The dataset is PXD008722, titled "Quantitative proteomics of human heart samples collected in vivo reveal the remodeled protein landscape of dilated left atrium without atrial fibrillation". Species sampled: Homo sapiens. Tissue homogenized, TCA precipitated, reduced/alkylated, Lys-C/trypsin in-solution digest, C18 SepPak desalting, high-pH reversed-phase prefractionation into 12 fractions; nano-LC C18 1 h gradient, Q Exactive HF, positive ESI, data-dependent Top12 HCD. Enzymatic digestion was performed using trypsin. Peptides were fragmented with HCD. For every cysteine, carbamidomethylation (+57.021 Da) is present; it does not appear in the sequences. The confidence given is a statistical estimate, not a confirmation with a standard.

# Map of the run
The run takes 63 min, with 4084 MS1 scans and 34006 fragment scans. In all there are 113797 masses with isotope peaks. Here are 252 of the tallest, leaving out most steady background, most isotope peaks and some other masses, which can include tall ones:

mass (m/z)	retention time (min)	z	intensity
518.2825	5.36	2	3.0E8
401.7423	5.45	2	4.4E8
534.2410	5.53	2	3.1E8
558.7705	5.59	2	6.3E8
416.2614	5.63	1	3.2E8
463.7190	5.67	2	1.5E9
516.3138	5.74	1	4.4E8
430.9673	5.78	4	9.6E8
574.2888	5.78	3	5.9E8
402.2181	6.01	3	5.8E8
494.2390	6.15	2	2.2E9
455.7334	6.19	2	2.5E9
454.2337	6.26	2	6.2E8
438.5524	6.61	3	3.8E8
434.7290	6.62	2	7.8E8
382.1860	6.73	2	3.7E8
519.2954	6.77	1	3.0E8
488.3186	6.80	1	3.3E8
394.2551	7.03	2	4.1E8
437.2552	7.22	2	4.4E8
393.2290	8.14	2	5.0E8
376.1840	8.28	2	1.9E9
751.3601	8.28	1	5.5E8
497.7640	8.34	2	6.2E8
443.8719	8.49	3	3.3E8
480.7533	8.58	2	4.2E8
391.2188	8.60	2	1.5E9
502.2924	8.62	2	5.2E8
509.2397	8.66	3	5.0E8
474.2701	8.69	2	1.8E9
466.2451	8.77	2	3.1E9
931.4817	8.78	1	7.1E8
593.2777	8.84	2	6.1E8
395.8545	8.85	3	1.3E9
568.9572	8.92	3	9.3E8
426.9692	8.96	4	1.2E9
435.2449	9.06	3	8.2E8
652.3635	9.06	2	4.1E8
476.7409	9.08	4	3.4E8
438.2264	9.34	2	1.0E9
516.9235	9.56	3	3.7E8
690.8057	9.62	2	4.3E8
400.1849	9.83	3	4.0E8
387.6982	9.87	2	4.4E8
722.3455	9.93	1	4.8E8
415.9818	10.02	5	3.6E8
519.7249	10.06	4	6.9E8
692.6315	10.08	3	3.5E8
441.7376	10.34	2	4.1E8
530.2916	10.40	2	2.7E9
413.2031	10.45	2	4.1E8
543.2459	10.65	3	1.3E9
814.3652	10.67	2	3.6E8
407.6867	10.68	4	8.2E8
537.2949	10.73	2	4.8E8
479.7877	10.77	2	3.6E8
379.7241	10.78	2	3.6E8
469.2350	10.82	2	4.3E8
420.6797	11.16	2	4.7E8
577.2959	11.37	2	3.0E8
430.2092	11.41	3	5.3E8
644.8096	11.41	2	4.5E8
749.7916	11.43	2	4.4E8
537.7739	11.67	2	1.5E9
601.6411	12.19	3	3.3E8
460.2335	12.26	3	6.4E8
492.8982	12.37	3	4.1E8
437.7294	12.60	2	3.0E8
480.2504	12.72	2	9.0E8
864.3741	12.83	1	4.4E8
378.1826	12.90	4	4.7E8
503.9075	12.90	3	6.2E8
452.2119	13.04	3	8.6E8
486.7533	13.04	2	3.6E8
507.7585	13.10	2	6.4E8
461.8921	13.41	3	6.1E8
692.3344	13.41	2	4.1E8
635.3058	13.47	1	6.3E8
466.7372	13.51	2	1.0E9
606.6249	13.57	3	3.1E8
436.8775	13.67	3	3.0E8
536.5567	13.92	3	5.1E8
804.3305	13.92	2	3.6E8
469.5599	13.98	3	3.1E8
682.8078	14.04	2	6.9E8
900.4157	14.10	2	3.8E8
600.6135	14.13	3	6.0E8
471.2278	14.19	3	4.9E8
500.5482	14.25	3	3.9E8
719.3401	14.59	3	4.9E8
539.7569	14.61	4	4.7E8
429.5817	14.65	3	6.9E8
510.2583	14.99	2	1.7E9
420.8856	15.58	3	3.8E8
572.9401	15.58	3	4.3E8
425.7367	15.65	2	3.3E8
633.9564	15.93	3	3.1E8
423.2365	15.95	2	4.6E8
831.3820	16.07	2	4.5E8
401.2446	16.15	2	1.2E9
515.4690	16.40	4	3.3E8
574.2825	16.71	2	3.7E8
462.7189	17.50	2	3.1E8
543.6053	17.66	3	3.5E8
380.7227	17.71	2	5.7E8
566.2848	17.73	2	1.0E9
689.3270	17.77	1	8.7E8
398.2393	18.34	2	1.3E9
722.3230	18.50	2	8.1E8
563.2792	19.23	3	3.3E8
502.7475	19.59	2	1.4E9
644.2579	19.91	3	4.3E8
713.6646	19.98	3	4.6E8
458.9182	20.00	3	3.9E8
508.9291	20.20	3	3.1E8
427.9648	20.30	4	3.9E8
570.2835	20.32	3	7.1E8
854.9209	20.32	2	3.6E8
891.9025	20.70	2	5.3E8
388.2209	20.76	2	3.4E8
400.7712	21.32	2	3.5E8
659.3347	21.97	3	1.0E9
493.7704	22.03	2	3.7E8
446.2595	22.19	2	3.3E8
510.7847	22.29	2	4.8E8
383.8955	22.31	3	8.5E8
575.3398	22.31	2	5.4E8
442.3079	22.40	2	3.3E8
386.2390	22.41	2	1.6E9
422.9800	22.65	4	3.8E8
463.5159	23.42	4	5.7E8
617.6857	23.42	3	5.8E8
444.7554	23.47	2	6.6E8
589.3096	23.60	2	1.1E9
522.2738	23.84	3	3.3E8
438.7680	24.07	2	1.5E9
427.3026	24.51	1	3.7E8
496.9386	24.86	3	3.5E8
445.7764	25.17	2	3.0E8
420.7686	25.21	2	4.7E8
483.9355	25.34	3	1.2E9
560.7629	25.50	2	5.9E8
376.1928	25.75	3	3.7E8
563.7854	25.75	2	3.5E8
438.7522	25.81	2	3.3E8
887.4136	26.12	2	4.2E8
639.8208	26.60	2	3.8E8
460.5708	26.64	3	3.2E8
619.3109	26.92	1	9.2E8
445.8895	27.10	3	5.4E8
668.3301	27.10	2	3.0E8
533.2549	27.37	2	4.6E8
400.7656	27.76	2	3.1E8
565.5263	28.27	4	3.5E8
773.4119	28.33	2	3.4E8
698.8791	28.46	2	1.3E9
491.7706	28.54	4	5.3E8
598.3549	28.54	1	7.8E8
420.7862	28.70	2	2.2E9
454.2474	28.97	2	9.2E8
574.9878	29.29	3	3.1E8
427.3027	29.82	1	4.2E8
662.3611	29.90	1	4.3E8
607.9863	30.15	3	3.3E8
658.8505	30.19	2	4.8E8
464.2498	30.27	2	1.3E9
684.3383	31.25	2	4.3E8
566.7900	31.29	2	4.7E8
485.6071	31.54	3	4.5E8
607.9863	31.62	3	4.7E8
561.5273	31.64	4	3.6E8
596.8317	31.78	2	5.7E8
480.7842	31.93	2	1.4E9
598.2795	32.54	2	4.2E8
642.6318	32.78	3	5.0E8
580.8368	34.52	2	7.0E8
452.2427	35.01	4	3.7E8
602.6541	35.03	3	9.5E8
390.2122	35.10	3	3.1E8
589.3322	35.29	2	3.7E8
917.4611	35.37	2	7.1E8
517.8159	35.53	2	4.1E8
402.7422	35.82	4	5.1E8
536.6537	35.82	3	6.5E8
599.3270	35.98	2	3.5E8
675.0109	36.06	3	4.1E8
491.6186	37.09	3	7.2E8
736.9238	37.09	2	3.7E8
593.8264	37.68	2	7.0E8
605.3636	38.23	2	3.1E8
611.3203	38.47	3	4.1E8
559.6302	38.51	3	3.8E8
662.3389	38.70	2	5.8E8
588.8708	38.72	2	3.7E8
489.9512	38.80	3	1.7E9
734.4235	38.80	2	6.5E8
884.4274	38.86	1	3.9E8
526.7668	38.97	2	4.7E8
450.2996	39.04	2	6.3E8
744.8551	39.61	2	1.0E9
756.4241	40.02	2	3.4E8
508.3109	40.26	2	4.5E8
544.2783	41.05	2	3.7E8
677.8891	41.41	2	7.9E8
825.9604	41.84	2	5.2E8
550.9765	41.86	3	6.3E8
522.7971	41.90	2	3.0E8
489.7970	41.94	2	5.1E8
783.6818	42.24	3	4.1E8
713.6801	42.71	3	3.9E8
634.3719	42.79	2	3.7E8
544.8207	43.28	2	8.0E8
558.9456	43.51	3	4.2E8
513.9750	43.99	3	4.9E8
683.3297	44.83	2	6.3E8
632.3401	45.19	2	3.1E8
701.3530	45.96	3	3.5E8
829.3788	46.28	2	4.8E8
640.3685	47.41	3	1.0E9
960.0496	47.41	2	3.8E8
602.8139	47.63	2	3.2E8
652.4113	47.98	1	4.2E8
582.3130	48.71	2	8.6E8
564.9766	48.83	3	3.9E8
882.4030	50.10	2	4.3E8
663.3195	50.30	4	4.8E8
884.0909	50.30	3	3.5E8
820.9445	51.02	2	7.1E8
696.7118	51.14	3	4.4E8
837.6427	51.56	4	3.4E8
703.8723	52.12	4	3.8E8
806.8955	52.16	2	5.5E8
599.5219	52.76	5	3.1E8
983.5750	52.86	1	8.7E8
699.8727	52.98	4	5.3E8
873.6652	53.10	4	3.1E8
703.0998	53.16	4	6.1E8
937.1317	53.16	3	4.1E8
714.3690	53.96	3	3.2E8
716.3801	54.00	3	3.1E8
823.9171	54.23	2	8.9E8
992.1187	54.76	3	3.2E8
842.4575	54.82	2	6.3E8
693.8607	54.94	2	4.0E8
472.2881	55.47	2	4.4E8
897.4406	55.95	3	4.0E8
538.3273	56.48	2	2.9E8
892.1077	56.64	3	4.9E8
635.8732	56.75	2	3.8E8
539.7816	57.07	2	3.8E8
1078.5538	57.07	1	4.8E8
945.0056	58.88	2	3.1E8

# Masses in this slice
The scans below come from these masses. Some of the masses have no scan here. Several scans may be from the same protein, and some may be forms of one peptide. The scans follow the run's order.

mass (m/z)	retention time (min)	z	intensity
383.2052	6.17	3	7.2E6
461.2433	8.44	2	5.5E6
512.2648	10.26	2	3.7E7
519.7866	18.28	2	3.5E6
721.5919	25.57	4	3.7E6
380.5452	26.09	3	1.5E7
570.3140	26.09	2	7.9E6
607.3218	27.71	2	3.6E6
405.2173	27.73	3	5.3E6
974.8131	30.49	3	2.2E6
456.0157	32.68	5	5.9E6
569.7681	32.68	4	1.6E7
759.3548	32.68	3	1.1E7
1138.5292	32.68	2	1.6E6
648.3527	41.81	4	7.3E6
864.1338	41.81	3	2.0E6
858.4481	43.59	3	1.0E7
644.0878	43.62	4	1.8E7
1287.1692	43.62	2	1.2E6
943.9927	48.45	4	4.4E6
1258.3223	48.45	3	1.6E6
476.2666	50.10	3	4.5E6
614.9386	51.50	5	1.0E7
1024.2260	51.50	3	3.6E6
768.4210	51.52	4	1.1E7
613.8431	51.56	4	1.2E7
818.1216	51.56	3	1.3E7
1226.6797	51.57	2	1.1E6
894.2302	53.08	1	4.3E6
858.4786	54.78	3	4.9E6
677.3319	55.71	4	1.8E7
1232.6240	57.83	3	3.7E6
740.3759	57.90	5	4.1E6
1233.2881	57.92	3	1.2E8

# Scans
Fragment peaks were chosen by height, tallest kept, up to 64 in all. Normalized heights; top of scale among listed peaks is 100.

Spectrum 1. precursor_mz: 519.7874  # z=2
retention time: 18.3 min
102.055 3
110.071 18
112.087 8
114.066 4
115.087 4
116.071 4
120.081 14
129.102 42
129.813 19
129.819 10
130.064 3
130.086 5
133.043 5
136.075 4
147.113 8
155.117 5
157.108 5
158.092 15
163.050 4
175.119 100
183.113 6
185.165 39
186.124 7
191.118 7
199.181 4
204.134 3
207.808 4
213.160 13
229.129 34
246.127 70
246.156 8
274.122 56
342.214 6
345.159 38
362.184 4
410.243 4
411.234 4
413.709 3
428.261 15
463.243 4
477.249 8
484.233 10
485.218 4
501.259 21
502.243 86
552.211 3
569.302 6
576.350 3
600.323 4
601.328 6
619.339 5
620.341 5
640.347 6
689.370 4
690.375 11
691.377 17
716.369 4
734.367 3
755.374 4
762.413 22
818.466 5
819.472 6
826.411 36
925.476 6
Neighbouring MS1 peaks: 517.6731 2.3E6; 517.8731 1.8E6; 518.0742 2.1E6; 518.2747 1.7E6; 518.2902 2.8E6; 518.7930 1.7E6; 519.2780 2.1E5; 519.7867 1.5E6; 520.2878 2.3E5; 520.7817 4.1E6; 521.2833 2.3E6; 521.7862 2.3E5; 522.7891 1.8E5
Possible identities:
- LVADFM[Oxidation]AKK, probability 0.99
Ions assigned: 120.081 immonium F, 129.102 y1-H2O, 130.086 y1-NH3, 147.113 y1, 185.165 a2, 213.160 b2, 413.709 y7 2+, 463.243 y8 2+, 576.350 y5-CH4SO, 640.347 y5, 691.377 y6-CH4SO, 755.374 y6, 762.413 y7-CH4SO, 826.411 y7, 925.476 y8

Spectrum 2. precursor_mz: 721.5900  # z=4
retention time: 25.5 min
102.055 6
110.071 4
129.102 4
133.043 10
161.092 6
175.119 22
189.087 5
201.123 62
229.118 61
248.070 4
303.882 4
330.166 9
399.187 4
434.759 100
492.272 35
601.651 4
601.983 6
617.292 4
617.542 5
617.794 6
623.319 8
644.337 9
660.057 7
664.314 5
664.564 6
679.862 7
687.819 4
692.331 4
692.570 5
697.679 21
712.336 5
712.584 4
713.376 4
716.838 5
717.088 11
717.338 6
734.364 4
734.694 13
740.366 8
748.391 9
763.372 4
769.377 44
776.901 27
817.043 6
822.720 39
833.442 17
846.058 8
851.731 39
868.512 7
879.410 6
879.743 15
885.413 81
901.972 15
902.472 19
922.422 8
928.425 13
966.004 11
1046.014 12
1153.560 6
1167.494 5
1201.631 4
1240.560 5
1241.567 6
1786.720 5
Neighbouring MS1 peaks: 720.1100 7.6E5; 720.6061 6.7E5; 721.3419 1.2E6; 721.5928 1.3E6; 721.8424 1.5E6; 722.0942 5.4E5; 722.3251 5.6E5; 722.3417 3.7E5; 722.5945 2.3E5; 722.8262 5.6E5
Possible identities:
- VETSCSQCGAHLGHIFDDGPRPTGKR via the M+1 peak, probability 0.98
Ions assigned: 102.055 immonium E, 110.071 immonium H, 133.043 immonium C(cam), 161.092 int. TS-CO, 175.119 y1, 189.087 int. TS, 201.123 a2, 229.118 b2, 248.070 int. SC, 330.166 b3, 399.187 b4-H2O, 434.759 y8 2+, 492.272 y9 2+, 601.651 y16 3+, 601.983 y16 3+ 13C, 623.319 y11 2+, 644.337 y18 3+, 664.314 y24 4+, 664.564 y24 4+ 13C, 679.862 y12 2+, 697.679 y19 3+, 716.838 precursor-H2O 4+, 717.088 precursor-NH3 4+, 717.338 precursor-NH3 4+ 13C, 740.366 y20 3+, 748.391 y13 2+, 769.377 y21 3+, 776.901 y14 2+, 822.720 y22 3+, 833.442 y15 2+, 851.731 y23 3+, 868.512 y8, 885.413 y24 3+, 901.972 y16 2+, 902.472 y16 2+ 13C, 928.425 y25 3+, 966.004 y18 2+, 1046.014 y19 2+, 1153.560 y21 2+

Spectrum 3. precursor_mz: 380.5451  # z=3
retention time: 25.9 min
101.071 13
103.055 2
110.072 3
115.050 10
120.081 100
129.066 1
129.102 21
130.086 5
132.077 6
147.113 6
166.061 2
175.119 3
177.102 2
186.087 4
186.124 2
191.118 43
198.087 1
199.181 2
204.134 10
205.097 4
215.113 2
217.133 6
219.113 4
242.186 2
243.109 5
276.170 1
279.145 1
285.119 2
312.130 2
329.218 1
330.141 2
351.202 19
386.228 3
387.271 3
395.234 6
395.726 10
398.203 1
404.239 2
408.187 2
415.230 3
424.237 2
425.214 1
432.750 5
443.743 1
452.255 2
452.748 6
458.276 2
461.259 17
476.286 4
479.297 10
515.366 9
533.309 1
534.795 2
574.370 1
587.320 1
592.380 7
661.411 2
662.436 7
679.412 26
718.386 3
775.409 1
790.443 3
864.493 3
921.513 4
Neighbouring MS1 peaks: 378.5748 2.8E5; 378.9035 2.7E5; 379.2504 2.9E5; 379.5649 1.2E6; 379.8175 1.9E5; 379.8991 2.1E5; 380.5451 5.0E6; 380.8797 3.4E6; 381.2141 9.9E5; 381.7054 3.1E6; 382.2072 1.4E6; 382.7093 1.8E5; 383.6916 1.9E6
Possible identities:
- AFGGQSLKFGK, probability 0.99
Ions assigned: 101.071 immonium Q, 115.050 int. GG, 120.081 immonium F, 129.102 y1-H2O, 130.086 y1-NH3, 147.113 y1, 177.102 int. FG-CO, 186.087 int. GQ, 186.124 y2-H2O, 191.118 a2, 204.134 y2, 205.097 int. FG, 219.113 b2, 242.186 int. LK, 243.109 int. GGQ, 276.170 int. KF, 329.218 int. SLK, 330.141 int. GGQS, 351.202 y3, 395.234 y7-H2O 2+, 395.726 y7-NH3 2+, 404.239 y7 2+, 424.237 y8-NH3 2+, 432.750 y8 2+, 452.255 y9-H2O 2+, 452.748 y9-NH3 2+, 461.259 y9 2+, 476.286 int. SLKF, 479.297 y4, 534.795 y10 2+, 592.380 y5, 679.412 y6, 790.443 y7-NH3, 864.493 y8, 921.513 y9

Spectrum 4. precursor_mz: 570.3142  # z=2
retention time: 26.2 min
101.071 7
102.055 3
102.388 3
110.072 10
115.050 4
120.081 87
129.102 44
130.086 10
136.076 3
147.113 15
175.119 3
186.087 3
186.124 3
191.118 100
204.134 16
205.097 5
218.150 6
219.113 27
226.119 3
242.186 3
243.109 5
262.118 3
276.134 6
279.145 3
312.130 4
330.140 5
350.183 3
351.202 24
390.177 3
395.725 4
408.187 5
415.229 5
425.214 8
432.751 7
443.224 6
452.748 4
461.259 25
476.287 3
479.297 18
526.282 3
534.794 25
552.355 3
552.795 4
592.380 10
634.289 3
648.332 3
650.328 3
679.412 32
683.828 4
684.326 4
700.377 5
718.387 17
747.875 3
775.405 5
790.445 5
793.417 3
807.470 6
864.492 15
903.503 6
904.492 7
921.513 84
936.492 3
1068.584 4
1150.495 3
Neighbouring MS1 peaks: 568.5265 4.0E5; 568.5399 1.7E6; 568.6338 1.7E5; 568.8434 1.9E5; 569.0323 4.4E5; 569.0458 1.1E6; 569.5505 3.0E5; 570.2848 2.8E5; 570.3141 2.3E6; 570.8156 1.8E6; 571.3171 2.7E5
Same neutral mass as scan 3, at another charge and at about the same time. Shared peaks include scan 3's y4, y5, y6, y8, y8 2+, y9, y9 2+ and y10 2+.
Possible identities:
- AFGGQSLKFGK, probability 0.99
Ions assigned: 101.071 immonium Q, 115.050 int. GG, 120.081 immonium F, 129.102 y1-H2O, 130.086 y1-NH3, 147.113 y1, 186.087 int. GQ, 186.124 y2-H2O, 191.118 a2, 204.134 y2, 205.097 int. FG, 219.113 b2, 242.186 int. LK, 243.109 int. GGQ, 262.118 int. FGG, 276.134 b3, 330.140 int. GGQS, 351.202 y3, 390.177 int. FGGQ, 395.725 y7-NH3 2+, 432.751 y8 2+, 452.748 y9-NH3 2+, 461.259 y9 2+, 476.287 int. SLKF, 479.297 y4, 526.282 y10-NH3 2+, 534.794 y10 2+, 592.380 y5, 679.412 y6, 790.445 y7-NH3, 807.470 y7, 864.492 y8, 903.503 y9-H2O, 904.492 y9-NH3, 921.513 y9, 936.492 b9, 1068.584 y10

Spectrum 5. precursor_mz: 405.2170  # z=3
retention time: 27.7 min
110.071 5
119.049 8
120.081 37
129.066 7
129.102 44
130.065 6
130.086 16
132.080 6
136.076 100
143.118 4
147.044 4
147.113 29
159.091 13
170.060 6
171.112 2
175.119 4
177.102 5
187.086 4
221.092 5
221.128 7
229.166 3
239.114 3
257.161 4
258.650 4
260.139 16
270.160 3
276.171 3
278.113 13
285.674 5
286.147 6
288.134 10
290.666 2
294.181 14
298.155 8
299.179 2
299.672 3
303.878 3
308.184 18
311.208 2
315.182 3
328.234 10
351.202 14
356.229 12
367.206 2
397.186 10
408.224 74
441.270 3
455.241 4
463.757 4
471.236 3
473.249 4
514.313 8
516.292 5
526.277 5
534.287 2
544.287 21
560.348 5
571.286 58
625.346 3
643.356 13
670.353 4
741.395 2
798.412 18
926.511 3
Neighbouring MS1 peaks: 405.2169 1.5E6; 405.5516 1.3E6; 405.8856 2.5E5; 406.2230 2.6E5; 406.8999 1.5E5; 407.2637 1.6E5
Possible identities:
- TWKGAVYGGFK, probability 0.99
Ions assigned: 120.081 immonium F, 129.066 int. GA, 129.102 y1-H2O, 130.086 y1-NH3, 136.076 immonium Y, 143.118 int. AV-CO, 147.113 y1, 159.091 immonium W, 171.112 int. AV, 221.092 int. YG, 257.161 int. KGA, 260.139 a2, 276.171 y2-H2O, 278.113 int. YGG, 286.147 y5 2+, 288.134 b2, 294.181 y2, 315.182 int. WK, 351.202 y3, 356.229 int. KGAV, 408.224 y4, 455.241 b4-H2O, 463.757 y9 2+, 473.249 b4, 516.292 a5, 526.277 b5-H2O, 544.287 b5, 571.286 y5, 625.346 b6-H2O, 643.356 b6, 670.353 y6, 741.395 y7, 798.412 y8, 926.511 y9

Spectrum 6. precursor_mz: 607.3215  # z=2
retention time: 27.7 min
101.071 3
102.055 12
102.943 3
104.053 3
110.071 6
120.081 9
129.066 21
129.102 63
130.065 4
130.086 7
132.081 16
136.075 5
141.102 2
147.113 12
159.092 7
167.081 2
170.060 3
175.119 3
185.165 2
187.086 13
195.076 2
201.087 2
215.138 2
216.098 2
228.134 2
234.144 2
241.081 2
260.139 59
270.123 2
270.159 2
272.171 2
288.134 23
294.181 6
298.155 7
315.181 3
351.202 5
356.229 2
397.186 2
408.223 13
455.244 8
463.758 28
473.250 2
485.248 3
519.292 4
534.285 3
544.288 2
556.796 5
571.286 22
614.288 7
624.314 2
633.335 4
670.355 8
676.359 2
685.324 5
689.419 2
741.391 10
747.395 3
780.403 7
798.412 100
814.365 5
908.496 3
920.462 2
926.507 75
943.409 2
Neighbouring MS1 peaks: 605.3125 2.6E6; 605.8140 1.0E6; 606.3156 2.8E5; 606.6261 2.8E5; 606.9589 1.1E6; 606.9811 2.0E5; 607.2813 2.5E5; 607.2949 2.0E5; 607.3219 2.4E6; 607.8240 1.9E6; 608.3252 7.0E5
Same neutral mass as scan 5, in a different charge state and at about the same time. Shared peaks include that scan's y3, y4, y5, y6, y7, y8, y9 and y9 2+.
Possible identities:
- TWKGAVYGGFK, probability 0.99
Ions assigned: 101.071 int. GA-CO, 120.081 immonium F, 129.066 int. GA, 129.102 y1-H2O, 130.086 y1-NH3, 136.075 immonium Y, 147.113 y1, 159.092 immonium W, 228.134 int. GAV, 260.139 a2, 270.123 b2-H2O, 288.134 b2, 294.181 y2, 315.181 int. WK, 351.202 y3, 356.229 int. KGAV, 408.223 y4, 455.244 b4-H2O, 463.758 y9 2+, 473.250 b4, 544.288 b5, 556.796 y10 2+, 571.286 y5, 670.355 y6, 741.391 y7, 798.412 y8, 920.462 b9, 926.507 y9
Likely co-fragmented peptide: RQAEEAEEQANTNLSK, charge 3, m/z 606.63; its peaks: 234.144 y2, 485.248 b4, 614.288 b5, 676.359 y6, 685.324 b6, 747.395 y7, 814.365 b7, 943.409 b8

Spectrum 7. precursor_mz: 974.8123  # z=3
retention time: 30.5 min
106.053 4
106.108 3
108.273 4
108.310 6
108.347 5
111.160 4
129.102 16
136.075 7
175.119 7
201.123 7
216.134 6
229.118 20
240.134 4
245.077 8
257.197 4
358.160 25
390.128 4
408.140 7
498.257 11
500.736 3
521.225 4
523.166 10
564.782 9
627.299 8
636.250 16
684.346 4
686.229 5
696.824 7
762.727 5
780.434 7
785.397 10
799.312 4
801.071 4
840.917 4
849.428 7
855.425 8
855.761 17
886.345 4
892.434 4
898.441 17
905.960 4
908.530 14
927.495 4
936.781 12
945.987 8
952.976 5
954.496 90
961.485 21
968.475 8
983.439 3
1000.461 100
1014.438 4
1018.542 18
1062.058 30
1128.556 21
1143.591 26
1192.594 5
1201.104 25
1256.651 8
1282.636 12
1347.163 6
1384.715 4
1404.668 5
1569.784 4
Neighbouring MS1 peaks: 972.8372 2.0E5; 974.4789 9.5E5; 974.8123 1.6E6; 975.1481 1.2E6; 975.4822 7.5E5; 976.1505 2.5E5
Possible identities:
- IDEYDYSKPIQGQQKKPFEEHWR via the M+1 peak, probability 0.99
Ions assigned: 136.075 immonium Y, 175.119 y1, 201.123 a2, 216.134 int. SK, 229.118 b2, 245.077 int. DE, 257.197 int. KK, 358.160 b3, 390.128 int. DEY-H2O, 408.140 int. DEY, 498.257 y3, 500.736 y7 2+, 521.225 b4, 523.166 int. DEYD, 564.782 y8 2+, 627.299 y4, 636.250 b5, 684.346 y10-NH3 2+, 696.824 b12-NH3 2+, 785.397 y12 2+, 799.312 b6, 840.917 y13-NH3 2+, 849.428 y13 2+, 855.425 y20 3+, 855.761 y20 3+ 13C, 886.345 b7, 898.441 y21 3+, 936.781 y22 3+, 945.987 y15-NH3 2+, 952.976 b16-NH3 2+, 954.496 y15 2+, 961.485 b16 2+, 968.475 precursor-H2O 3+, 983.439 y7-NH3, 1000.461 y7, 1014.438 b8, 1018.542 y16 2+, 1062.058 y17 2+, 1128.556 y8, 1143.591 y18 2+, 1192.594 y19-NH3 2+, 1201.104 y19 2+, 1256.651 y9, 1282.636 y20 2+, 1347.163 y21 2+, 1384.715 y10, 1404.668 y22 2+, 1569.784 y12

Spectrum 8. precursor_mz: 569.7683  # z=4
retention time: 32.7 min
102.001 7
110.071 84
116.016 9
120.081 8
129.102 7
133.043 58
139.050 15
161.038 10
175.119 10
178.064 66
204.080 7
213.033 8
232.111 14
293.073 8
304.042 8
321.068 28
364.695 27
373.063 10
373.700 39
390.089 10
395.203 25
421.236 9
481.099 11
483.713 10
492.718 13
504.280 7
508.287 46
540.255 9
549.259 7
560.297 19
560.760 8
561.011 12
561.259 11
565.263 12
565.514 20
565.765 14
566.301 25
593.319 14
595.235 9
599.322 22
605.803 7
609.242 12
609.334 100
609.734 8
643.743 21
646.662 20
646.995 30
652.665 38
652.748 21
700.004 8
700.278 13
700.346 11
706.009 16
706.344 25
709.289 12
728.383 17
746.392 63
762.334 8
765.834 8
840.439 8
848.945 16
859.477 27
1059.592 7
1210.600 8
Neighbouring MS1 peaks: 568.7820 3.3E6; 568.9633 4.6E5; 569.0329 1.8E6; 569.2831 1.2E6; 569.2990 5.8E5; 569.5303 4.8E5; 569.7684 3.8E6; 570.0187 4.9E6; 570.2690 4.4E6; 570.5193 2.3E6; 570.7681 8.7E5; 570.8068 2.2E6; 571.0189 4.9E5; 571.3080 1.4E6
Possible identities:
- CCCVADRTGHSLLHTLYGR, probability 0.99
Ions assigned: 110.071 immonium H, 133.043 a1, 175.119 y1, 293.073 a2, 321.068 b2, 364.695 y6-H2O 2+, 373.700 y6 2+, 395.203 y3, 421.236 y7-H2O 2+, 481.099 b3, 504.280 y13 3+, 508.287 y4, 565.263 precursor-H2O 4+, 565.514 precursor-NH3 4+, 565.765 precursor-NH3 4+ 13C, 566.301 y15 3+, 599.322 y16 3+, 609.334 y5, 643.743 b11-H2O 2+, 652.665 y17 3+, 652.748 b11 2+, 706.009 y18 3+, 706.344 y18 3+ 13C, 709.289 b12 2+, 728.383 y6-H2O, 746.392 y6, 765.834 b13 2+, 840.439 y15-NH3 2+, 848.945 y15 2+, 859.477 y7, 1059.592 y9

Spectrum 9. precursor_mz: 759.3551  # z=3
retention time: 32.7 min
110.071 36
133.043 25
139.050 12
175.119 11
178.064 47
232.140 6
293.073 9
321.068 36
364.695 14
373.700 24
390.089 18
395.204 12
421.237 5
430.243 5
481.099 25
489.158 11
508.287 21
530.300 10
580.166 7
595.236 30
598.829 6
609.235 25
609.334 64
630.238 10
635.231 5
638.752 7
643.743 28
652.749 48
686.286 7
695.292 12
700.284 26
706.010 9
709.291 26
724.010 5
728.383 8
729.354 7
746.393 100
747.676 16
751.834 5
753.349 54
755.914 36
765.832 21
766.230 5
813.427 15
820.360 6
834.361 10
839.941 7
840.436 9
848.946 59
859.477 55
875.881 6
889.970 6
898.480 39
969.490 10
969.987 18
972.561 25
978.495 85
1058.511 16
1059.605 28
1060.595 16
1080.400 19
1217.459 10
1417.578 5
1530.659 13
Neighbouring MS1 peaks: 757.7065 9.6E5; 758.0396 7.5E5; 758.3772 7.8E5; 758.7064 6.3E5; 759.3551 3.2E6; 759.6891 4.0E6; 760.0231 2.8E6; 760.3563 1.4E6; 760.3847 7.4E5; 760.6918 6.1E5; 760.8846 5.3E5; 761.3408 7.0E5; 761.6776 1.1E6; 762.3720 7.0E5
The same neutral mass as scan 8, at another charge and at about the same time. The peaks in common include scan 8's y3, y4, y5, y6, y6 2+, y7, y15 2+ and y18 3+.
Possible identities:
- CCCVADRTGHSLLHTLYGR, probability 0.99
Ions assigned: 110.071 immonium H, 133.043 a1, 175.119 y1, 232.140 y2, 293.073 a2, 321.068 b2, 364.695 y6-H2O 2+, 373.700 y6 2+, 395.204 y3, 421.237 y7-H2O 2+, 430.243 y7 2+, 481.099 b3, 508.287 y4, 530.300 y9 2+, 580.166 b4, 598.829 y10 2+, 609.235 b10 2+, 609.334 y5, 643.743 b11-H2O 2+, 652.749 b11 2+, 700.284 b12-H2O 2+, 706.010 y18 3+, 709.291 b12 2+, 728.383 y6-H2O, 746.393 y6, 753.349 precursor-H2O 3+, 755.914 y13 2+, 765.832 b13 2+, 766.230 b6, 813.427 y14 2+, 834.361 b14 2+, 839.941 y15-H2O 2+, 840.436 y15-NH3 2+, 848.946 y15 2+, 859.477 y7, 875.881 b15-H2O 2+, 889.970 y16-NH3 2+, 898.480 y16 2+, 969.490 y17-H2O 2+, 969.987 y17-NH3 2+, 972.561 y8, 978.495 y17 2+, 1058.511 y18 2+, 1080.400 b9, 1217.459 b10, 1417.578 b12, 1530.659 b13

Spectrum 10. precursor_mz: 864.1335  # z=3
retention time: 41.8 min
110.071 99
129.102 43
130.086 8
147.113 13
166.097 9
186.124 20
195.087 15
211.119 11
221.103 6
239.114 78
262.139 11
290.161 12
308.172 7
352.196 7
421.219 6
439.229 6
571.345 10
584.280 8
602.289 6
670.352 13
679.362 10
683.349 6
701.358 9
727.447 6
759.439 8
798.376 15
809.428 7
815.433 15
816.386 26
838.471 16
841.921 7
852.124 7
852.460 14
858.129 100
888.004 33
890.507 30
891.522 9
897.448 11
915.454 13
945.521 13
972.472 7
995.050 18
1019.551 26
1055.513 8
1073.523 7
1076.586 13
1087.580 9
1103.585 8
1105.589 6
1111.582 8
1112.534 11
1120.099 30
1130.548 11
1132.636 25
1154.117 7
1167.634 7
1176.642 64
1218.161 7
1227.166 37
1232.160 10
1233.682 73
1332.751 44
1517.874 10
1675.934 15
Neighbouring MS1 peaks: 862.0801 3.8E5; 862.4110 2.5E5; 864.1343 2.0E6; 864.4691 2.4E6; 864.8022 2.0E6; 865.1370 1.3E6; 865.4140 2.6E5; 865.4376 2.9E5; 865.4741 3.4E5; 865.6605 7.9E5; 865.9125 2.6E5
Possible identities:
- HTLSYVDVGTGKVTLEYRPVIDK, probability 0.99
Ions assigned: 110.071 immonium H, 129.102 y1-H2O, 130.086 y1-NH3, 147.113 y1, 186.124 int. GK, 211.119 a2, 221.103 b2-H2O, 239.114 b2, 262.139 y2, 352.196 b3, 421.219 b4-H2O, 439.229 b4, 571.345 y5, 584.280 b5-H2O, 602.289 b5, 670.352 b13-H2O 2+, 679.362 b13 2+, 683.349 b6-H2O, 701.358 b6, 727.447 y6, 759.439 y13 2+, 798.376 b7-H2O, 816.386 b7, 838.471 y15 2+, 858.129 precursor-H2O 3+, 888.004 y16 2+, 890.507 y7, 897.448 b8-H2O, 915.454 b8, 945.521 y17 2+, 972.472 b9, 995.050 y18 2+, 1019.551 y8, 1055.513 b10-H2O, 1073.523 b10, 1076.586 y19 2+, 1111.582 y20-NH3 2+, 1112.534 b11-H2O, 1120.099 y20 2+, 1130.548 b11, 1132.636 y9, 1167.634 y21-H2O 2+, 1176.642 y21 2+, 1218.161 y22-H2O 2+, 1227.166 y22 2+, 1233.682 y10, 1332.751 y11, 1517.874 y13, 1675.934 y15

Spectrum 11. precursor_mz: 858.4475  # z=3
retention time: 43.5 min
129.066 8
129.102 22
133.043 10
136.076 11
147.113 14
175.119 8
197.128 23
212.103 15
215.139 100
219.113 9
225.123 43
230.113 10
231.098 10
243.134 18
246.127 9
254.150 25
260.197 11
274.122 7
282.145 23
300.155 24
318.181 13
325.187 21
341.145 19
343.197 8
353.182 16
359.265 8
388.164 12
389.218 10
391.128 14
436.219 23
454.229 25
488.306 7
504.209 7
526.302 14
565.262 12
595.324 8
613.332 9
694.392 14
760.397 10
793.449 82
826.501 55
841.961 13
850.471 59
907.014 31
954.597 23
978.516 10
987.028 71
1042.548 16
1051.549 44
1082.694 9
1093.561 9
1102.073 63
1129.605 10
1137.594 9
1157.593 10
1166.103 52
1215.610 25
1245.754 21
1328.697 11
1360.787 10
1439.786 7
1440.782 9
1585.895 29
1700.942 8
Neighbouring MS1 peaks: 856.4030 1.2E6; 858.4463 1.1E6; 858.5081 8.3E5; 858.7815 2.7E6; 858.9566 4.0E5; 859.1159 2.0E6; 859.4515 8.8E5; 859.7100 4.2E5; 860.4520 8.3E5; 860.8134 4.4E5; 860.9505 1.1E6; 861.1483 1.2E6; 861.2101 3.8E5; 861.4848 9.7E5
Possible identities:
- ELGATECINPQDYKKPIQEVLK, probability 0.99
Ions assigned: 129.066 int. GA, 129.102 y1-H2O, 133.043 immonium C(cam), 136.076 immonium Y, 147.113 y1, 212.103 int. NP, 215.139 a2, 225.123 b2-H2O, 230.113 int. GAT, 231.098 int. TE, 243.134 b2, 246.127 int. CI-CO, 260.197 y2, 274.122 int. CI, 282.145 b3-H2O, 300.155 b3, 325.187 int. INP, 341.145 int. PQD, 343.197 int. LGAT, 353.182 b4-H2O, 359.265 y3, 388.164 int. CIN, 391.128 int. TEC, 454.229 b5-H2O, 488.306 y4, 504.209 int. TECI, 760.397 int. PQDYKK, 793.449 y13 2+, 826.501 y7, 841.961 y14-NH3 2+, 850.471 y14 2+, 907.014 y15 2+, 954.597 y8, 978.516 y16-NH3 2+, 987.028 y16 2+, 1042.548 y17-H2O 2+, 1051.549 y17 2+, 1082.694 y9, 1093.561 y18-NH3 2+, 1102.073 y18 2+, 1137.594 y19 2+, 1166.103 y20 2+, 1245.754 y10, 1360.787 y11, 1585.895 y13

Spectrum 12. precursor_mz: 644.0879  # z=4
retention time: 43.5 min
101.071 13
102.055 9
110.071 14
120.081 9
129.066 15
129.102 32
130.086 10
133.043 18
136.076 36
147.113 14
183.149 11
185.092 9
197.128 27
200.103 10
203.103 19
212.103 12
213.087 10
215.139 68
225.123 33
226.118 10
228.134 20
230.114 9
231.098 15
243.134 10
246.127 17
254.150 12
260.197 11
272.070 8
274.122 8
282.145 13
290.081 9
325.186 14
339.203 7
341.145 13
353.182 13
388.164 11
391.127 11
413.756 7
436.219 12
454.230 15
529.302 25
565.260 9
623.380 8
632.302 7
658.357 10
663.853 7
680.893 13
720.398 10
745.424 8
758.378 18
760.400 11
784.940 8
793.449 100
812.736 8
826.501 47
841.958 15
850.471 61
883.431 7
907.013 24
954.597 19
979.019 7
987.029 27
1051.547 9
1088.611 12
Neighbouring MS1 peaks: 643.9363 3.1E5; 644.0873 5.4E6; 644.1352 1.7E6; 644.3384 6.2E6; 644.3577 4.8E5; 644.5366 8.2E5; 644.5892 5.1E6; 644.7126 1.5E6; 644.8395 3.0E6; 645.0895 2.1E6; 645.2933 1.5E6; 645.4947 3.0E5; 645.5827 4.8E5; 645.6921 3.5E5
Same neutral mass as scan 11, in a different charge state and at about the same time. Recurring here: scan 11's y2, y7, y8, y13 2+, y14 2+, y15 2+, y16 2+ and y17 2+.
Possible identities:
- ELGATECINPQDYKKPIQEVLK, probability 0.99
Ions assigned: 101.071 immonium Q, 102.055 a1, 129.066 int. GA, 129.102 y1-H2O, 130.086 y1-NH3, 133.043 immonium C(cam), 136.076 immonium Y, 147.113 y1, 203.103 int. TE-CO, 212.103 int. NP, 213.087 int. TE-H2O, 215.139 a2, 225.123 b2-H2O, 226.118 int. PQ, 228.134 int. IN, 230.114 int. GAT, 231.098 int. TE, 243.134 b2, 246.127 int. CI-CO, 260.197 y2, 272.070 int. EC-H2O, 274.122 int. CI, 282.145 b3-H2O, 290.081 int. EC, 325.186 int. INP, 339.203 int. PIQ, 341.145 int. PQD, 353.182 b4-H2O, 388.164 int. CIN, 391.127 int. TEC, 413.756 y7 2+, 454.230 b5-H2O, 529.302 y13 3+, 623.380 y10 2+, 632.302 int. PQDYK, 658.357 y16 3+, 680.893 y11 2+, 760.400 int. PQDYKK, 784.940 y13-NH3 2+, 793.449 y13 2+, 826.501 y7, 841.958 y14-NH3 2+, 850.471 y14 2+, 907.013 y15 2+, 954.597 y8, 987.029 y16 2+, 1051.547 y17 2+

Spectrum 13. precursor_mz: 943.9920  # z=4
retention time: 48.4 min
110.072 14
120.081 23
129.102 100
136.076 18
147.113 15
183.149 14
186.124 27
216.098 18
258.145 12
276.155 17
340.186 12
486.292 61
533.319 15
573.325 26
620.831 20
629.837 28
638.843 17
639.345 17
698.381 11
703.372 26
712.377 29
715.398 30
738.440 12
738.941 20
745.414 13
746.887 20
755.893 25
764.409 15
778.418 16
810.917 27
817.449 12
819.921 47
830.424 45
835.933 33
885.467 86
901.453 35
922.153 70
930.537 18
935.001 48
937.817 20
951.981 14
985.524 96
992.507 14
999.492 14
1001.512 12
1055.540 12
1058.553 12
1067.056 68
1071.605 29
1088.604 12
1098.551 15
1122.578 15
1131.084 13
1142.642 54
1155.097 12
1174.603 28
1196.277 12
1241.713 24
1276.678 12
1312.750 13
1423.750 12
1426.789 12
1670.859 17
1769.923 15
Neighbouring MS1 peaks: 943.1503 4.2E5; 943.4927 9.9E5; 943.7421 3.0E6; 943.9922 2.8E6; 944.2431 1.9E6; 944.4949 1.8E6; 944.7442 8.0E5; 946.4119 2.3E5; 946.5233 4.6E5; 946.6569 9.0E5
Possible identities:
- GKPIHHFLGTSTFSQYTVVDENAVAKIDAASPLEK via the M+2 peak, probability 0.99
Ions assigned: 110.072 immonium H, 120.081 immonium F, 129.102 y1-H2O, 136.076 immonium Y, 147.113 y1, 186.124 b2, 216.098 int. SQ, 258.145 y2-H2O, 276.155 y2, 340.186 int. PLE, 486.292 y4, 533.319 b5, 573.325 y5, 629.837 b12-H2O 2+, 638.843 b12 2+, 639.345 b12 2+ 13C, 703.372 b13-H2O 2+, 712.377 b13 2+, 715.398 y7, 745.414 int. PIHHFL, 746.887 b14-H2O 2+, 755.893 b14 2+, 778.418 y15 2+, 810.917 b15-H2O 2+, 817.449 b7, 819.921 b15 2+, 830.424 y8, 835.933 y16 2+, 885.467 y17 2+, 901.453 b16 2+, 930.537 b8, 935.001 y18 2+, 951.981 b17 2+, 985.524 y19 2+, 992.507 b18-H2O 2+, 1001.512 b18 2+, 1067.056 y20 2+, 1071.605 y10, 1088.604 b10, 1122.578 y21-NH3 2+, 1131.084 y21 2+, 1142.642 y11, 1174.603 y22 2+, 1241.713 y12, 1276.678 b12, 1312.750 y13, 1423.750 b13, 1426.789 y14, 1670.859 y16, 1769.923 y17

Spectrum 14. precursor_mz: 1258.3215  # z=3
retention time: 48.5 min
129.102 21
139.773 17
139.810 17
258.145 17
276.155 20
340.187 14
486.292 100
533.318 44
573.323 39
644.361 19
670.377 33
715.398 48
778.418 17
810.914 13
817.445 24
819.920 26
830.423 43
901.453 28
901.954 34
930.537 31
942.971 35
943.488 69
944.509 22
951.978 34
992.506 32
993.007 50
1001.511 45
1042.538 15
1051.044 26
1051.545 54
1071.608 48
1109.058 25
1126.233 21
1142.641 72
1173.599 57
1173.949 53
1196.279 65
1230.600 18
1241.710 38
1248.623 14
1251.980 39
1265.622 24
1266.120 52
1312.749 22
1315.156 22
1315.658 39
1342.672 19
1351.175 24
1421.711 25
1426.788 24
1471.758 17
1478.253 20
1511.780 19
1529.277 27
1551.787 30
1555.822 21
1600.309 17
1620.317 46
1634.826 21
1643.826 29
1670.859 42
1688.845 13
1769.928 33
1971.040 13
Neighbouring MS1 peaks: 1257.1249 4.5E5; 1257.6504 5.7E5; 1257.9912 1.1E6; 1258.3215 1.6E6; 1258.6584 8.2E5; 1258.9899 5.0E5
Possible identities:
- GKPIHHFLGTSTFSQYTVVDENAVAKIDAASPLEK via the M+2 peak, probability 0.95
Ions assigned: 129.102 y1-H2O, 258.145 y2-H2O, 276.155 y2, 340.187 int. PLE, 486.292 y4, 533.318 b5, 573.323 y5, 644.361 y6, 670.377 b6, 715.398 y7, 778.418 y15 2+, 810.914 b15-H2O 2+, 817.445 b7, 819.920 b15 2+, 830.423 y8, 901.453 b16 2+, 901.954 b16 2+ 13C, 930.537 b8, 942.971 b17-H2O 2+, 951.978 b17 2+, 992.506 b18-H2O 2+, 993.007 b18-NH3 2+, 1001.511 b18 2+, 1042.538 b19-NH3 2+, 1051.044 b19 2+, 1051.545 b19 2+ 13C, 1071.608 y10, 1142.641 y11, 1241.710 y12, 1251.980 precursor-NH3 3+, 1265.622 b23 2+, 1266.120 b23 2+ 13C, 1312.749 y13, 1315.156 b24 2+, 1315.658 b24 2+ 13C, 1426.788 y14, 1555.822 y15, 1634.826 b31-NH3 2+, 1670.859 y16, 1769.928 y17

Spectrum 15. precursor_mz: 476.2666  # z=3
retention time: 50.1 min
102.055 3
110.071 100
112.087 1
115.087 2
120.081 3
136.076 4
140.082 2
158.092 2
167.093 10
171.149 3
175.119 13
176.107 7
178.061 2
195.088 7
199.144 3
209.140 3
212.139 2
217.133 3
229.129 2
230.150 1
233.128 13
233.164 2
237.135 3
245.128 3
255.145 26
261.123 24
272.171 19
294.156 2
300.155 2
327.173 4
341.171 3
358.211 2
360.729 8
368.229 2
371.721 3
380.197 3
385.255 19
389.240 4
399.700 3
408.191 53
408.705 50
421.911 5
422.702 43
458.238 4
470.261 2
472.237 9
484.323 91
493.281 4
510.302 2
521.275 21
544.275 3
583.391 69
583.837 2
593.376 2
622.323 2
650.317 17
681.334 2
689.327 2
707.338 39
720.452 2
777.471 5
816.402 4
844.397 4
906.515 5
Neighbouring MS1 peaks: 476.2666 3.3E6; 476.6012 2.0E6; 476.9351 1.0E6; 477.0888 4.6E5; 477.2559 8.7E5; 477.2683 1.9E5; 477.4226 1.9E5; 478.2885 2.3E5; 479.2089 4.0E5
Possible identities: no peptide assigned

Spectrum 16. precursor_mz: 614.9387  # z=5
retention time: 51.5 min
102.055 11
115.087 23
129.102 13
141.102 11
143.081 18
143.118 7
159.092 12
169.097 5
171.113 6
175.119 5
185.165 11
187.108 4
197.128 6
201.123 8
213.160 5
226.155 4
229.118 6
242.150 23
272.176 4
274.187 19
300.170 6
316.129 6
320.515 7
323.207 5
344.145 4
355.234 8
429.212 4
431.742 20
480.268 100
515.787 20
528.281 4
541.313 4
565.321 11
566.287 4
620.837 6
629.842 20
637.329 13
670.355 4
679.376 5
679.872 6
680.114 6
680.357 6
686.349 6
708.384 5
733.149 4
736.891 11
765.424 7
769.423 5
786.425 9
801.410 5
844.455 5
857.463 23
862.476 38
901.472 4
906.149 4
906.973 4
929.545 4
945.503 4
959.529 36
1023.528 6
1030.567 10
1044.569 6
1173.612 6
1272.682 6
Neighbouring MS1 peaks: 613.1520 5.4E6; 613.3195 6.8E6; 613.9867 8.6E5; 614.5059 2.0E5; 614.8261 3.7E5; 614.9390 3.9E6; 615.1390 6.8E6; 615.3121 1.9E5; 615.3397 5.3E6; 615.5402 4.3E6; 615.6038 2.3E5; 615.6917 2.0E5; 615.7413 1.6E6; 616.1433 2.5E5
Possible identities:
- AAVLWEVKKPFSIEDVEVAPPKAYEVR, probability 0.99
Ions assigned: 102.055 immonium E, 115.087 a2, 141.102 int. AP-CO, 143.081 b2, 143.118 int. AV-CO, 159.092 immonium W, 169.097 int. AP, 171.113 int. AV, 175.119 y1, 185.165 int. VL-CO, 201.123 int. SI, 213.160 int. VL, 226.155 int. KP, 229.118 int. EV, 242.150 b3, 272.176 int. LW-CO, 274.187 y2, 300.170 int. LW, 316.129 int. WE, 320.515 y8 3+, 323.207 int. PPK, 344.145 int. EDV, 355.234 b4, 429.212 int. LWE, 431.742 y7 2+, 480.268 y8 2+, 515.787 y9 2+, 528.281 int. VLWE, 541.313 b5, 565.321 y10 2+, 566.287 y4, 620.837 y11-H2O 2+, 629.842 y11 2+, 637.329 y5, 670.355 b6, 679.376 y12 2+, 679.872 y12 2+ 13C, 686.349 int. PPKAYE, 736.891 y13 2+, 765.424 y6, 769.423 b7, 801.410 y14 2+, 857.463 b15 2+, 862.476 y7, 901.472 y16 2+, 906.149 y23 3+, 959.529 y8, 1023.528 y18 2+, 1030.567 y9

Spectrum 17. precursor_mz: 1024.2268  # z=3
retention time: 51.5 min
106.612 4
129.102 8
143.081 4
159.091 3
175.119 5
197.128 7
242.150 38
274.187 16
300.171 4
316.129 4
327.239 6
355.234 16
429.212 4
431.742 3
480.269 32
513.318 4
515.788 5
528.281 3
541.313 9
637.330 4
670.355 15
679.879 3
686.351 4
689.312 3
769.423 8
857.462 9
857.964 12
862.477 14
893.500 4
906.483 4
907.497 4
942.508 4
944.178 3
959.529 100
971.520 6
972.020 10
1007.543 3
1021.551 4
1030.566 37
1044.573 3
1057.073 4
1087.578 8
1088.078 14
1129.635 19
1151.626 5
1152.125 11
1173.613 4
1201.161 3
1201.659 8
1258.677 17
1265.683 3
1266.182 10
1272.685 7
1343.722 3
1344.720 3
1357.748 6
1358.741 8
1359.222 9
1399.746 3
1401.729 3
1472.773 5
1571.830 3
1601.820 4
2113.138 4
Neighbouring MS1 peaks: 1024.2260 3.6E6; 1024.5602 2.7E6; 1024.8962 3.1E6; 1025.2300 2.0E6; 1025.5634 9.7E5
The same neutral mass as scan 16, in a different charge state and at about the same time. The peaks in common include that scan's y2, y5, y7, y7 2+, y8, y8 2+, y9 and y9 2+.
Possible identities:
- AAVLWEVKKPFSIEDVEVAPPKAYEVR, probability 0.99
Ions assigned: 143.081 b2, 159.091 immonium W, 175.119 y1, 242.150 b3, 274.187 y2, 300.171 int. LW, 316.129 int. WE, 327.239 a4, 355.234 b4, 429.212 int. LWE, 431.742 y7 2+, 480.269 y8 2+, 513.318 a5, 515.788 y9 2+, 528.281 int. VLWE, 541.313 b5, 637.330 y5, 670.355 b6, 686.351 int. PPKAYE, 689.312 int. PFSIED, 769.423 b7, 857.462 b15 2+, 857.964 b15 2+ 13C, 862.477 y7, 942.508 y8-NH3, 959.529 y8, 971.520 b17 2+, 972.020 b17 2+ 13C, 1030.566 y9, 1087.578 y19 2+, 1088.078 y19 2+ 13C, 1129.635 y10, 1151.626 y20 2+, 1152.125 y20 2+ 13C, 1201.161 y21 2+, 1201.659 y21 2+ 13C, 1258.677 y11, 1265.683 y22 2+, 1357.748 y12, 1358.741 y12 13C, 1472.773 y13, 1601.820 y14

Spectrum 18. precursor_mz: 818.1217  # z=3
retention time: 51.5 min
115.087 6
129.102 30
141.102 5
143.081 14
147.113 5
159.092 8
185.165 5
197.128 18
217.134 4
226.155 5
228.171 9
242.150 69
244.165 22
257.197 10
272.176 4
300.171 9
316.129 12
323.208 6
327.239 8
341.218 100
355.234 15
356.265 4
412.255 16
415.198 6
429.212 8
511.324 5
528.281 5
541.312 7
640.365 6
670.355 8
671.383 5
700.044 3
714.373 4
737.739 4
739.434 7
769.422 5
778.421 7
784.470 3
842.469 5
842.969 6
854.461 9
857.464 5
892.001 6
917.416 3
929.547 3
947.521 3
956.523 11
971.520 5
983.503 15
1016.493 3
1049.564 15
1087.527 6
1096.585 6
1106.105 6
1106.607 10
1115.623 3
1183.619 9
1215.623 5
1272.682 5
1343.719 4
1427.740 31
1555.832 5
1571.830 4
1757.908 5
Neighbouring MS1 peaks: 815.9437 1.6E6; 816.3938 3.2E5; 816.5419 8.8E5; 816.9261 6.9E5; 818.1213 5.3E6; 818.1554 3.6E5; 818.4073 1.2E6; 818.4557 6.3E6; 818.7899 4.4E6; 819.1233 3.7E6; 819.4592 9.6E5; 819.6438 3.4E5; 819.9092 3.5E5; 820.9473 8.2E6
Against scan 16, the neutral mass is about 618.31 Da lighter. Shared peaks include that scan's b2, b3, b4, b5, b6, b7 and b15 2+. Shifted by that mass, divided by the ion's charge: that scan's y6 to 147.113 (y1 here), y7 to 244.165 (y2 here), y8 to 341.218 (y3 here), y9 to 412.255 (y4 here), y18 2+ to 714.373 (y13 2+ here).
Possible identities:
- AAVLWEVKKPFSIEDVEVAPPK, probability 0.99
Ions assigned: 115.087 a2, 129.102 y1-H2O, 143.081 b2, 147.113 y1, 159.092 immonium W, 226.155 y2-H2O, 228.171 int. VK, 242.150 b3, 244.165 y2, 257.197 int. KK, 272.176 int. LW-CO, 300.171 int. LW, 316.129 int. WE, 323.208 y3-H2O, 327.239 a4, 341.218 y3, 355.234 b4, 356.265 int. VKK, 412.255 y4, 415.198 int. WEV, 429.212 int. LWE, 511.324 y5, 528.281 int. VLWE, 541.312 b5, 640.365 y6, 670.355 b6, 714.373 y13 2+, 737.739 y19 3+, 739.434 y7, 769.422 b7, 778.421 y14 2+, 842.469 y15 2+, 842.969 y15 2+ 13C, 854.461 y8, 857.464 b15 2+, 892.001 y16 2+, 947.521 y17-H2O 2+, 956.523 y17 2+, 971.520 b17 2+, 983.503 y9, 1049.564 y18 2+, 1096.585 y10, 1106.105 y19 2+, 1106.607 y19 2+ 13C, 1183.619 y11, 1427.740 y13, 1555.832 y14

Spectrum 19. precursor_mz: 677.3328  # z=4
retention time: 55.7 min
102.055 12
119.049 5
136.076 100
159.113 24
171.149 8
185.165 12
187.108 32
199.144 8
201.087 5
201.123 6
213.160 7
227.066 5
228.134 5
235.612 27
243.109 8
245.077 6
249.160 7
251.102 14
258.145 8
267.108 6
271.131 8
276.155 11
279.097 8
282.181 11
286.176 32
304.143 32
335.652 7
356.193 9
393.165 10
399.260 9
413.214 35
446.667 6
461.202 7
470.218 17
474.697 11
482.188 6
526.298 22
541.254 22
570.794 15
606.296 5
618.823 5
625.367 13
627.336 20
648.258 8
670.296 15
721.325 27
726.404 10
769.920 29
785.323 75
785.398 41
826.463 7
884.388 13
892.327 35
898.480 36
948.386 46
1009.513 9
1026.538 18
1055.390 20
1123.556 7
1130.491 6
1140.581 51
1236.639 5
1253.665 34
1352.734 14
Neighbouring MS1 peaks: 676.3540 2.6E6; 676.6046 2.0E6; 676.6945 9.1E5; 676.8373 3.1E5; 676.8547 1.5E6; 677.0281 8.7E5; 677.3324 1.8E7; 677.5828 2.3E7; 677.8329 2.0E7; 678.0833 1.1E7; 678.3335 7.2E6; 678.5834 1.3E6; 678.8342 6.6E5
Possible identities: none found

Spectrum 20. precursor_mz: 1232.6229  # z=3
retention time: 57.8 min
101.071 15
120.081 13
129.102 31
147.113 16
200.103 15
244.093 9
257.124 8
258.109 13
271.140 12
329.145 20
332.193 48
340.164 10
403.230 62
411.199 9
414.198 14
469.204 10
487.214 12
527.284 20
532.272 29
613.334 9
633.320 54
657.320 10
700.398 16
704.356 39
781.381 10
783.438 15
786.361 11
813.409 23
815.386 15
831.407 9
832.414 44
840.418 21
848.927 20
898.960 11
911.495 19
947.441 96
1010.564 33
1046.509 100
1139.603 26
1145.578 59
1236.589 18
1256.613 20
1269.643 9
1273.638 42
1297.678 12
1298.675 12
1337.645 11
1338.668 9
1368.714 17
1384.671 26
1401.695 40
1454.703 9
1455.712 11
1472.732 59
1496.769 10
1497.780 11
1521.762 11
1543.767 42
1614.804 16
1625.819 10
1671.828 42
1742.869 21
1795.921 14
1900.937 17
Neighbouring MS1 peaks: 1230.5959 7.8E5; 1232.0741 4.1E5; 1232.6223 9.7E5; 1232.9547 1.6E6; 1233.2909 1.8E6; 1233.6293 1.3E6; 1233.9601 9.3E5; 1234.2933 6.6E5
Possible identities:
- GLQDLKQQVEGTAQEAVSAAGAAAQQVVDQATEAGQK, probability 0.99
Ions assigned: 101.071 immonium Q, 129.102 y1-H2O, 147.113 y1, 200.103 int. AQ, 244.093 int. QD, 257.124 int. QQ, 258.109 int. QE, 271.140 int. AAQ, 329.145 int. AQE, 332.193 y3, 403.230 y4, 414.198 b4, 527.284 b5, 532.272 y5, 633.320 y6, 704.356 y7, 783.438 b7, 813.409 b15 2+, 815.386 y8-NH3, 832.414 y8, 840.418 b16-NH3 2+, 848.927 b16 2+, 911.495 b8, 947.441 y9, 1010.564 b9, 1046.509 y10, 1139.603 b10, 1145.578 y11, 1256.613 y12-NH3, 1273.638 y12, 1297.678 b12, 1298.675 b12 13C, 1368.714 b13, 1384.671 y13-NH3, 1401.695 y13, 1455.712 y14-NH3, 1472.732 y14, 1496.769 b14, 1497.780 b14 13C, 1543.767 y15, 1614.804 y16, 1625.819 b15, 1671.828 y17, 1742.869 y18, 1795.921 b17, 1900.937 y20

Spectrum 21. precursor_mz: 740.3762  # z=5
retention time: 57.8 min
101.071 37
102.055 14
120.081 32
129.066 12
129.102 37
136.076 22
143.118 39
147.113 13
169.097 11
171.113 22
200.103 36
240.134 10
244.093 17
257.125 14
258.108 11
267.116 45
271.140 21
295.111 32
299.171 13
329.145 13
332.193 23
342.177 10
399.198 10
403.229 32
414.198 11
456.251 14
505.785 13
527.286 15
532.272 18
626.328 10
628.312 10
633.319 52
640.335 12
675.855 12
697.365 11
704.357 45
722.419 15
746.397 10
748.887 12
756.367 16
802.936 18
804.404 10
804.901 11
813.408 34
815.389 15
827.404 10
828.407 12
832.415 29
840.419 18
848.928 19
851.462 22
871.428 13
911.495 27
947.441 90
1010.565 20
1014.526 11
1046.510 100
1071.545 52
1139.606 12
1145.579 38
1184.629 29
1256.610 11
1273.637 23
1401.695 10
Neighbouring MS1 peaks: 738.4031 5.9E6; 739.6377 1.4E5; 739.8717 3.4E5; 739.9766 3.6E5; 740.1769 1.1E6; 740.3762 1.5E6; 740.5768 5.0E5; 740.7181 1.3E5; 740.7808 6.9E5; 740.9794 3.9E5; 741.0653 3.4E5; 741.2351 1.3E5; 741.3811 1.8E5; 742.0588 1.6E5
Possible identities:
- GLQDLKQQVEGTAQEAVSAAGAAAQQVVDQATEAGQK via the M+2 peak, probability 0.99
Ions assigned: 101.071 immonium Q, 102.055 immonium E, 129.066 int. AG, 129.102 y1-H2O, 143.118 a2, 147.113 y1, 171.113 b2, 200.103 int. AQ, 244.093 int. QD, 257.125 int. QQ, 258.108 int. QE, 271.140 int. AAQ, 299.171 b3, 329.145 int. AQE, 332.193 y3, 342.177 int. AAAQ, 399.198 int. AAQQ, 403.229 y4, 414.198 b4, 456.251 b8 2+, 505.785 b9 2+, 527.286 b5, 532.272 y5, 628.312 y12-H2O 2+, 633.319 y6, 640.335 b12-H2O 2+, 675.855 b13-H2O 2+, 704.357 y7, 748.887 b14 2+, 804.404 b15-H2O 2+, 804.901 b15-NH3 2+, 813.408 b15 2+, 815.389 y8-NH3, 832.415 y8, 840.419 b16-NH3 2+, 848.928 b16 2+, 911.495 b8, 947.441 y9, 1010.565 b9, 1046.510 y10, 1139.606 b10, 1145.579 y11, 1256.610 y12-NH3, 1273.637 y12, 1401.695 y13

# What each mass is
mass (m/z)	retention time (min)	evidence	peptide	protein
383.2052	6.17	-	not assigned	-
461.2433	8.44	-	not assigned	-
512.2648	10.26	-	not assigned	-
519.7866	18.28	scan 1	LVADFM[Oxidation]AKK	ADH1B (or a close relative)
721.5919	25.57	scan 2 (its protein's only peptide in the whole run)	VETSCSQCGAHLGHIFDDGPRPTGKR via the M+1 peak	MSRB3 (or a close relative) (rests on one peptide)
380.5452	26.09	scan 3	AFGGQSLKFGK	SDHA
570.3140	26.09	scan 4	AFGGQSLKFGK	SDHA
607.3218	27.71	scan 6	TWKGAVYGGFK	ADH1B
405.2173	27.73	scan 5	TWKGAVYGGFK	ADH1B
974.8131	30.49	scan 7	IDEYDYSKPIQGQQKKPFEEHWR via the M+1 peak	SDHA
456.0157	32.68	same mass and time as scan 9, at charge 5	CCCVADRTGHSLLHTLYGR	SDHA
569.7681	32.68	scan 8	CCCVADRTGHSLLHTLYGR	SDHA
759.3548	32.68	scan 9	CCCVADRTGHSLLHTLYGR	SDHA
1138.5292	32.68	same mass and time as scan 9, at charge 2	CCCVADRTGHSLLHTLYGR	SDHA
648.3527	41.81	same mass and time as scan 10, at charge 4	HTLSYVDVGTGKVTLEYRPVIDK	SDHA
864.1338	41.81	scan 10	HTLSYVDVGTGKVTLEYRPVIDK	SDHA
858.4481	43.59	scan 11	ELGATECINPQDYKKPIQEVLK	ADH1B (or a close relative)
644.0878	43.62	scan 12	ELGATECINPQDYKKPIQEVLK	ADH1B (or a close relative)
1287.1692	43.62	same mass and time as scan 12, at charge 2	ELGATECINPQDYKKPIQEVLK	ADH1B (or a close relative)
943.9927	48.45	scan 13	GKPIHHFLGTSTFSQYTVVDENAVAKIDAASPLEK via the M+2 peak	ADH1B
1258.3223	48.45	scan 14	GKPIHHFLGTSTFSQYTVVDENAVAKIDAASPLEK via the M+2 peak	ADH1B
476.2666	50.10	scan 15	not assigned	-
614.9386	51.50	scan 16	AAVLWEVKKPFSIEDVEVAPPKAYEVR	ADH1B
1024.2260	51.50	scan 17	AAVLWEVKKPFSIEDVEVAPPKAYEVR	ADH1B
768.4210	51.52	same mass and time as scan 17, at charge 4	AAVLWEVKKPFSIEDVEVAPPKAYEVR	ADH1B
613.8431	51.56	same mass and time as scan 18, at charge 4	AAVLWEVKKPFSIEDVEVAPPK	ADH1B
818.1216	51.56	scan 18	AAVLWEVKKPFSIEDVEVAPPK	ADH1B
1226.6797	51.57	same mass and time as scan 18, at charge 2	AAVLWEVKKPFSIEDVEVAPPK	ADH1B
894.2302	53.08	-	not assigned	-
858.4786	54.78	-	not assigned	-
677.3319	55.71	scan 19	not assigned	-
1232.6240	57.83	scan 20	GLQDLKQQVEGTAQEAVSAAGAAAQQVVDQATEAGQK	ADIRF
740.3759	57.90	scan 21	GLQDLKQQVEGTAQEAVSAAGAAAQQVVDQATEAGQK via the M+2 peak	ADIRF
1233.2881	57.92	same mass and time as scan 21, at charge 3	GLQDLKQQVEGTAQEAVSAAGAAAQQVVDQATEAGQK via the M+2 peak	ADIRF

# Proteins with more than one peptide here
- Scans 1, 5, 6, 11, 12, 13, 14, 16, 17 and 18: 6 peptides of All-trans-retinol dehydrogenase [NAD(+)] ADH1B (ADH1B, P00325). These scans cover residues 12-38, 135-169, 235-256, 314-324 and 332-340 of its 375 residues. 2 of the peptides could also come from a close relative.
- Scans 3, 4, 7, 8, 9 and 10: 4 peptides of Succinate dehydrogenase [ubiquinone] flavoprotein subunit, mitochondrial (SDHA, P31040). These scans cover residues 172-182, 189-207, 601-623 and 625-647 of its 664 residues.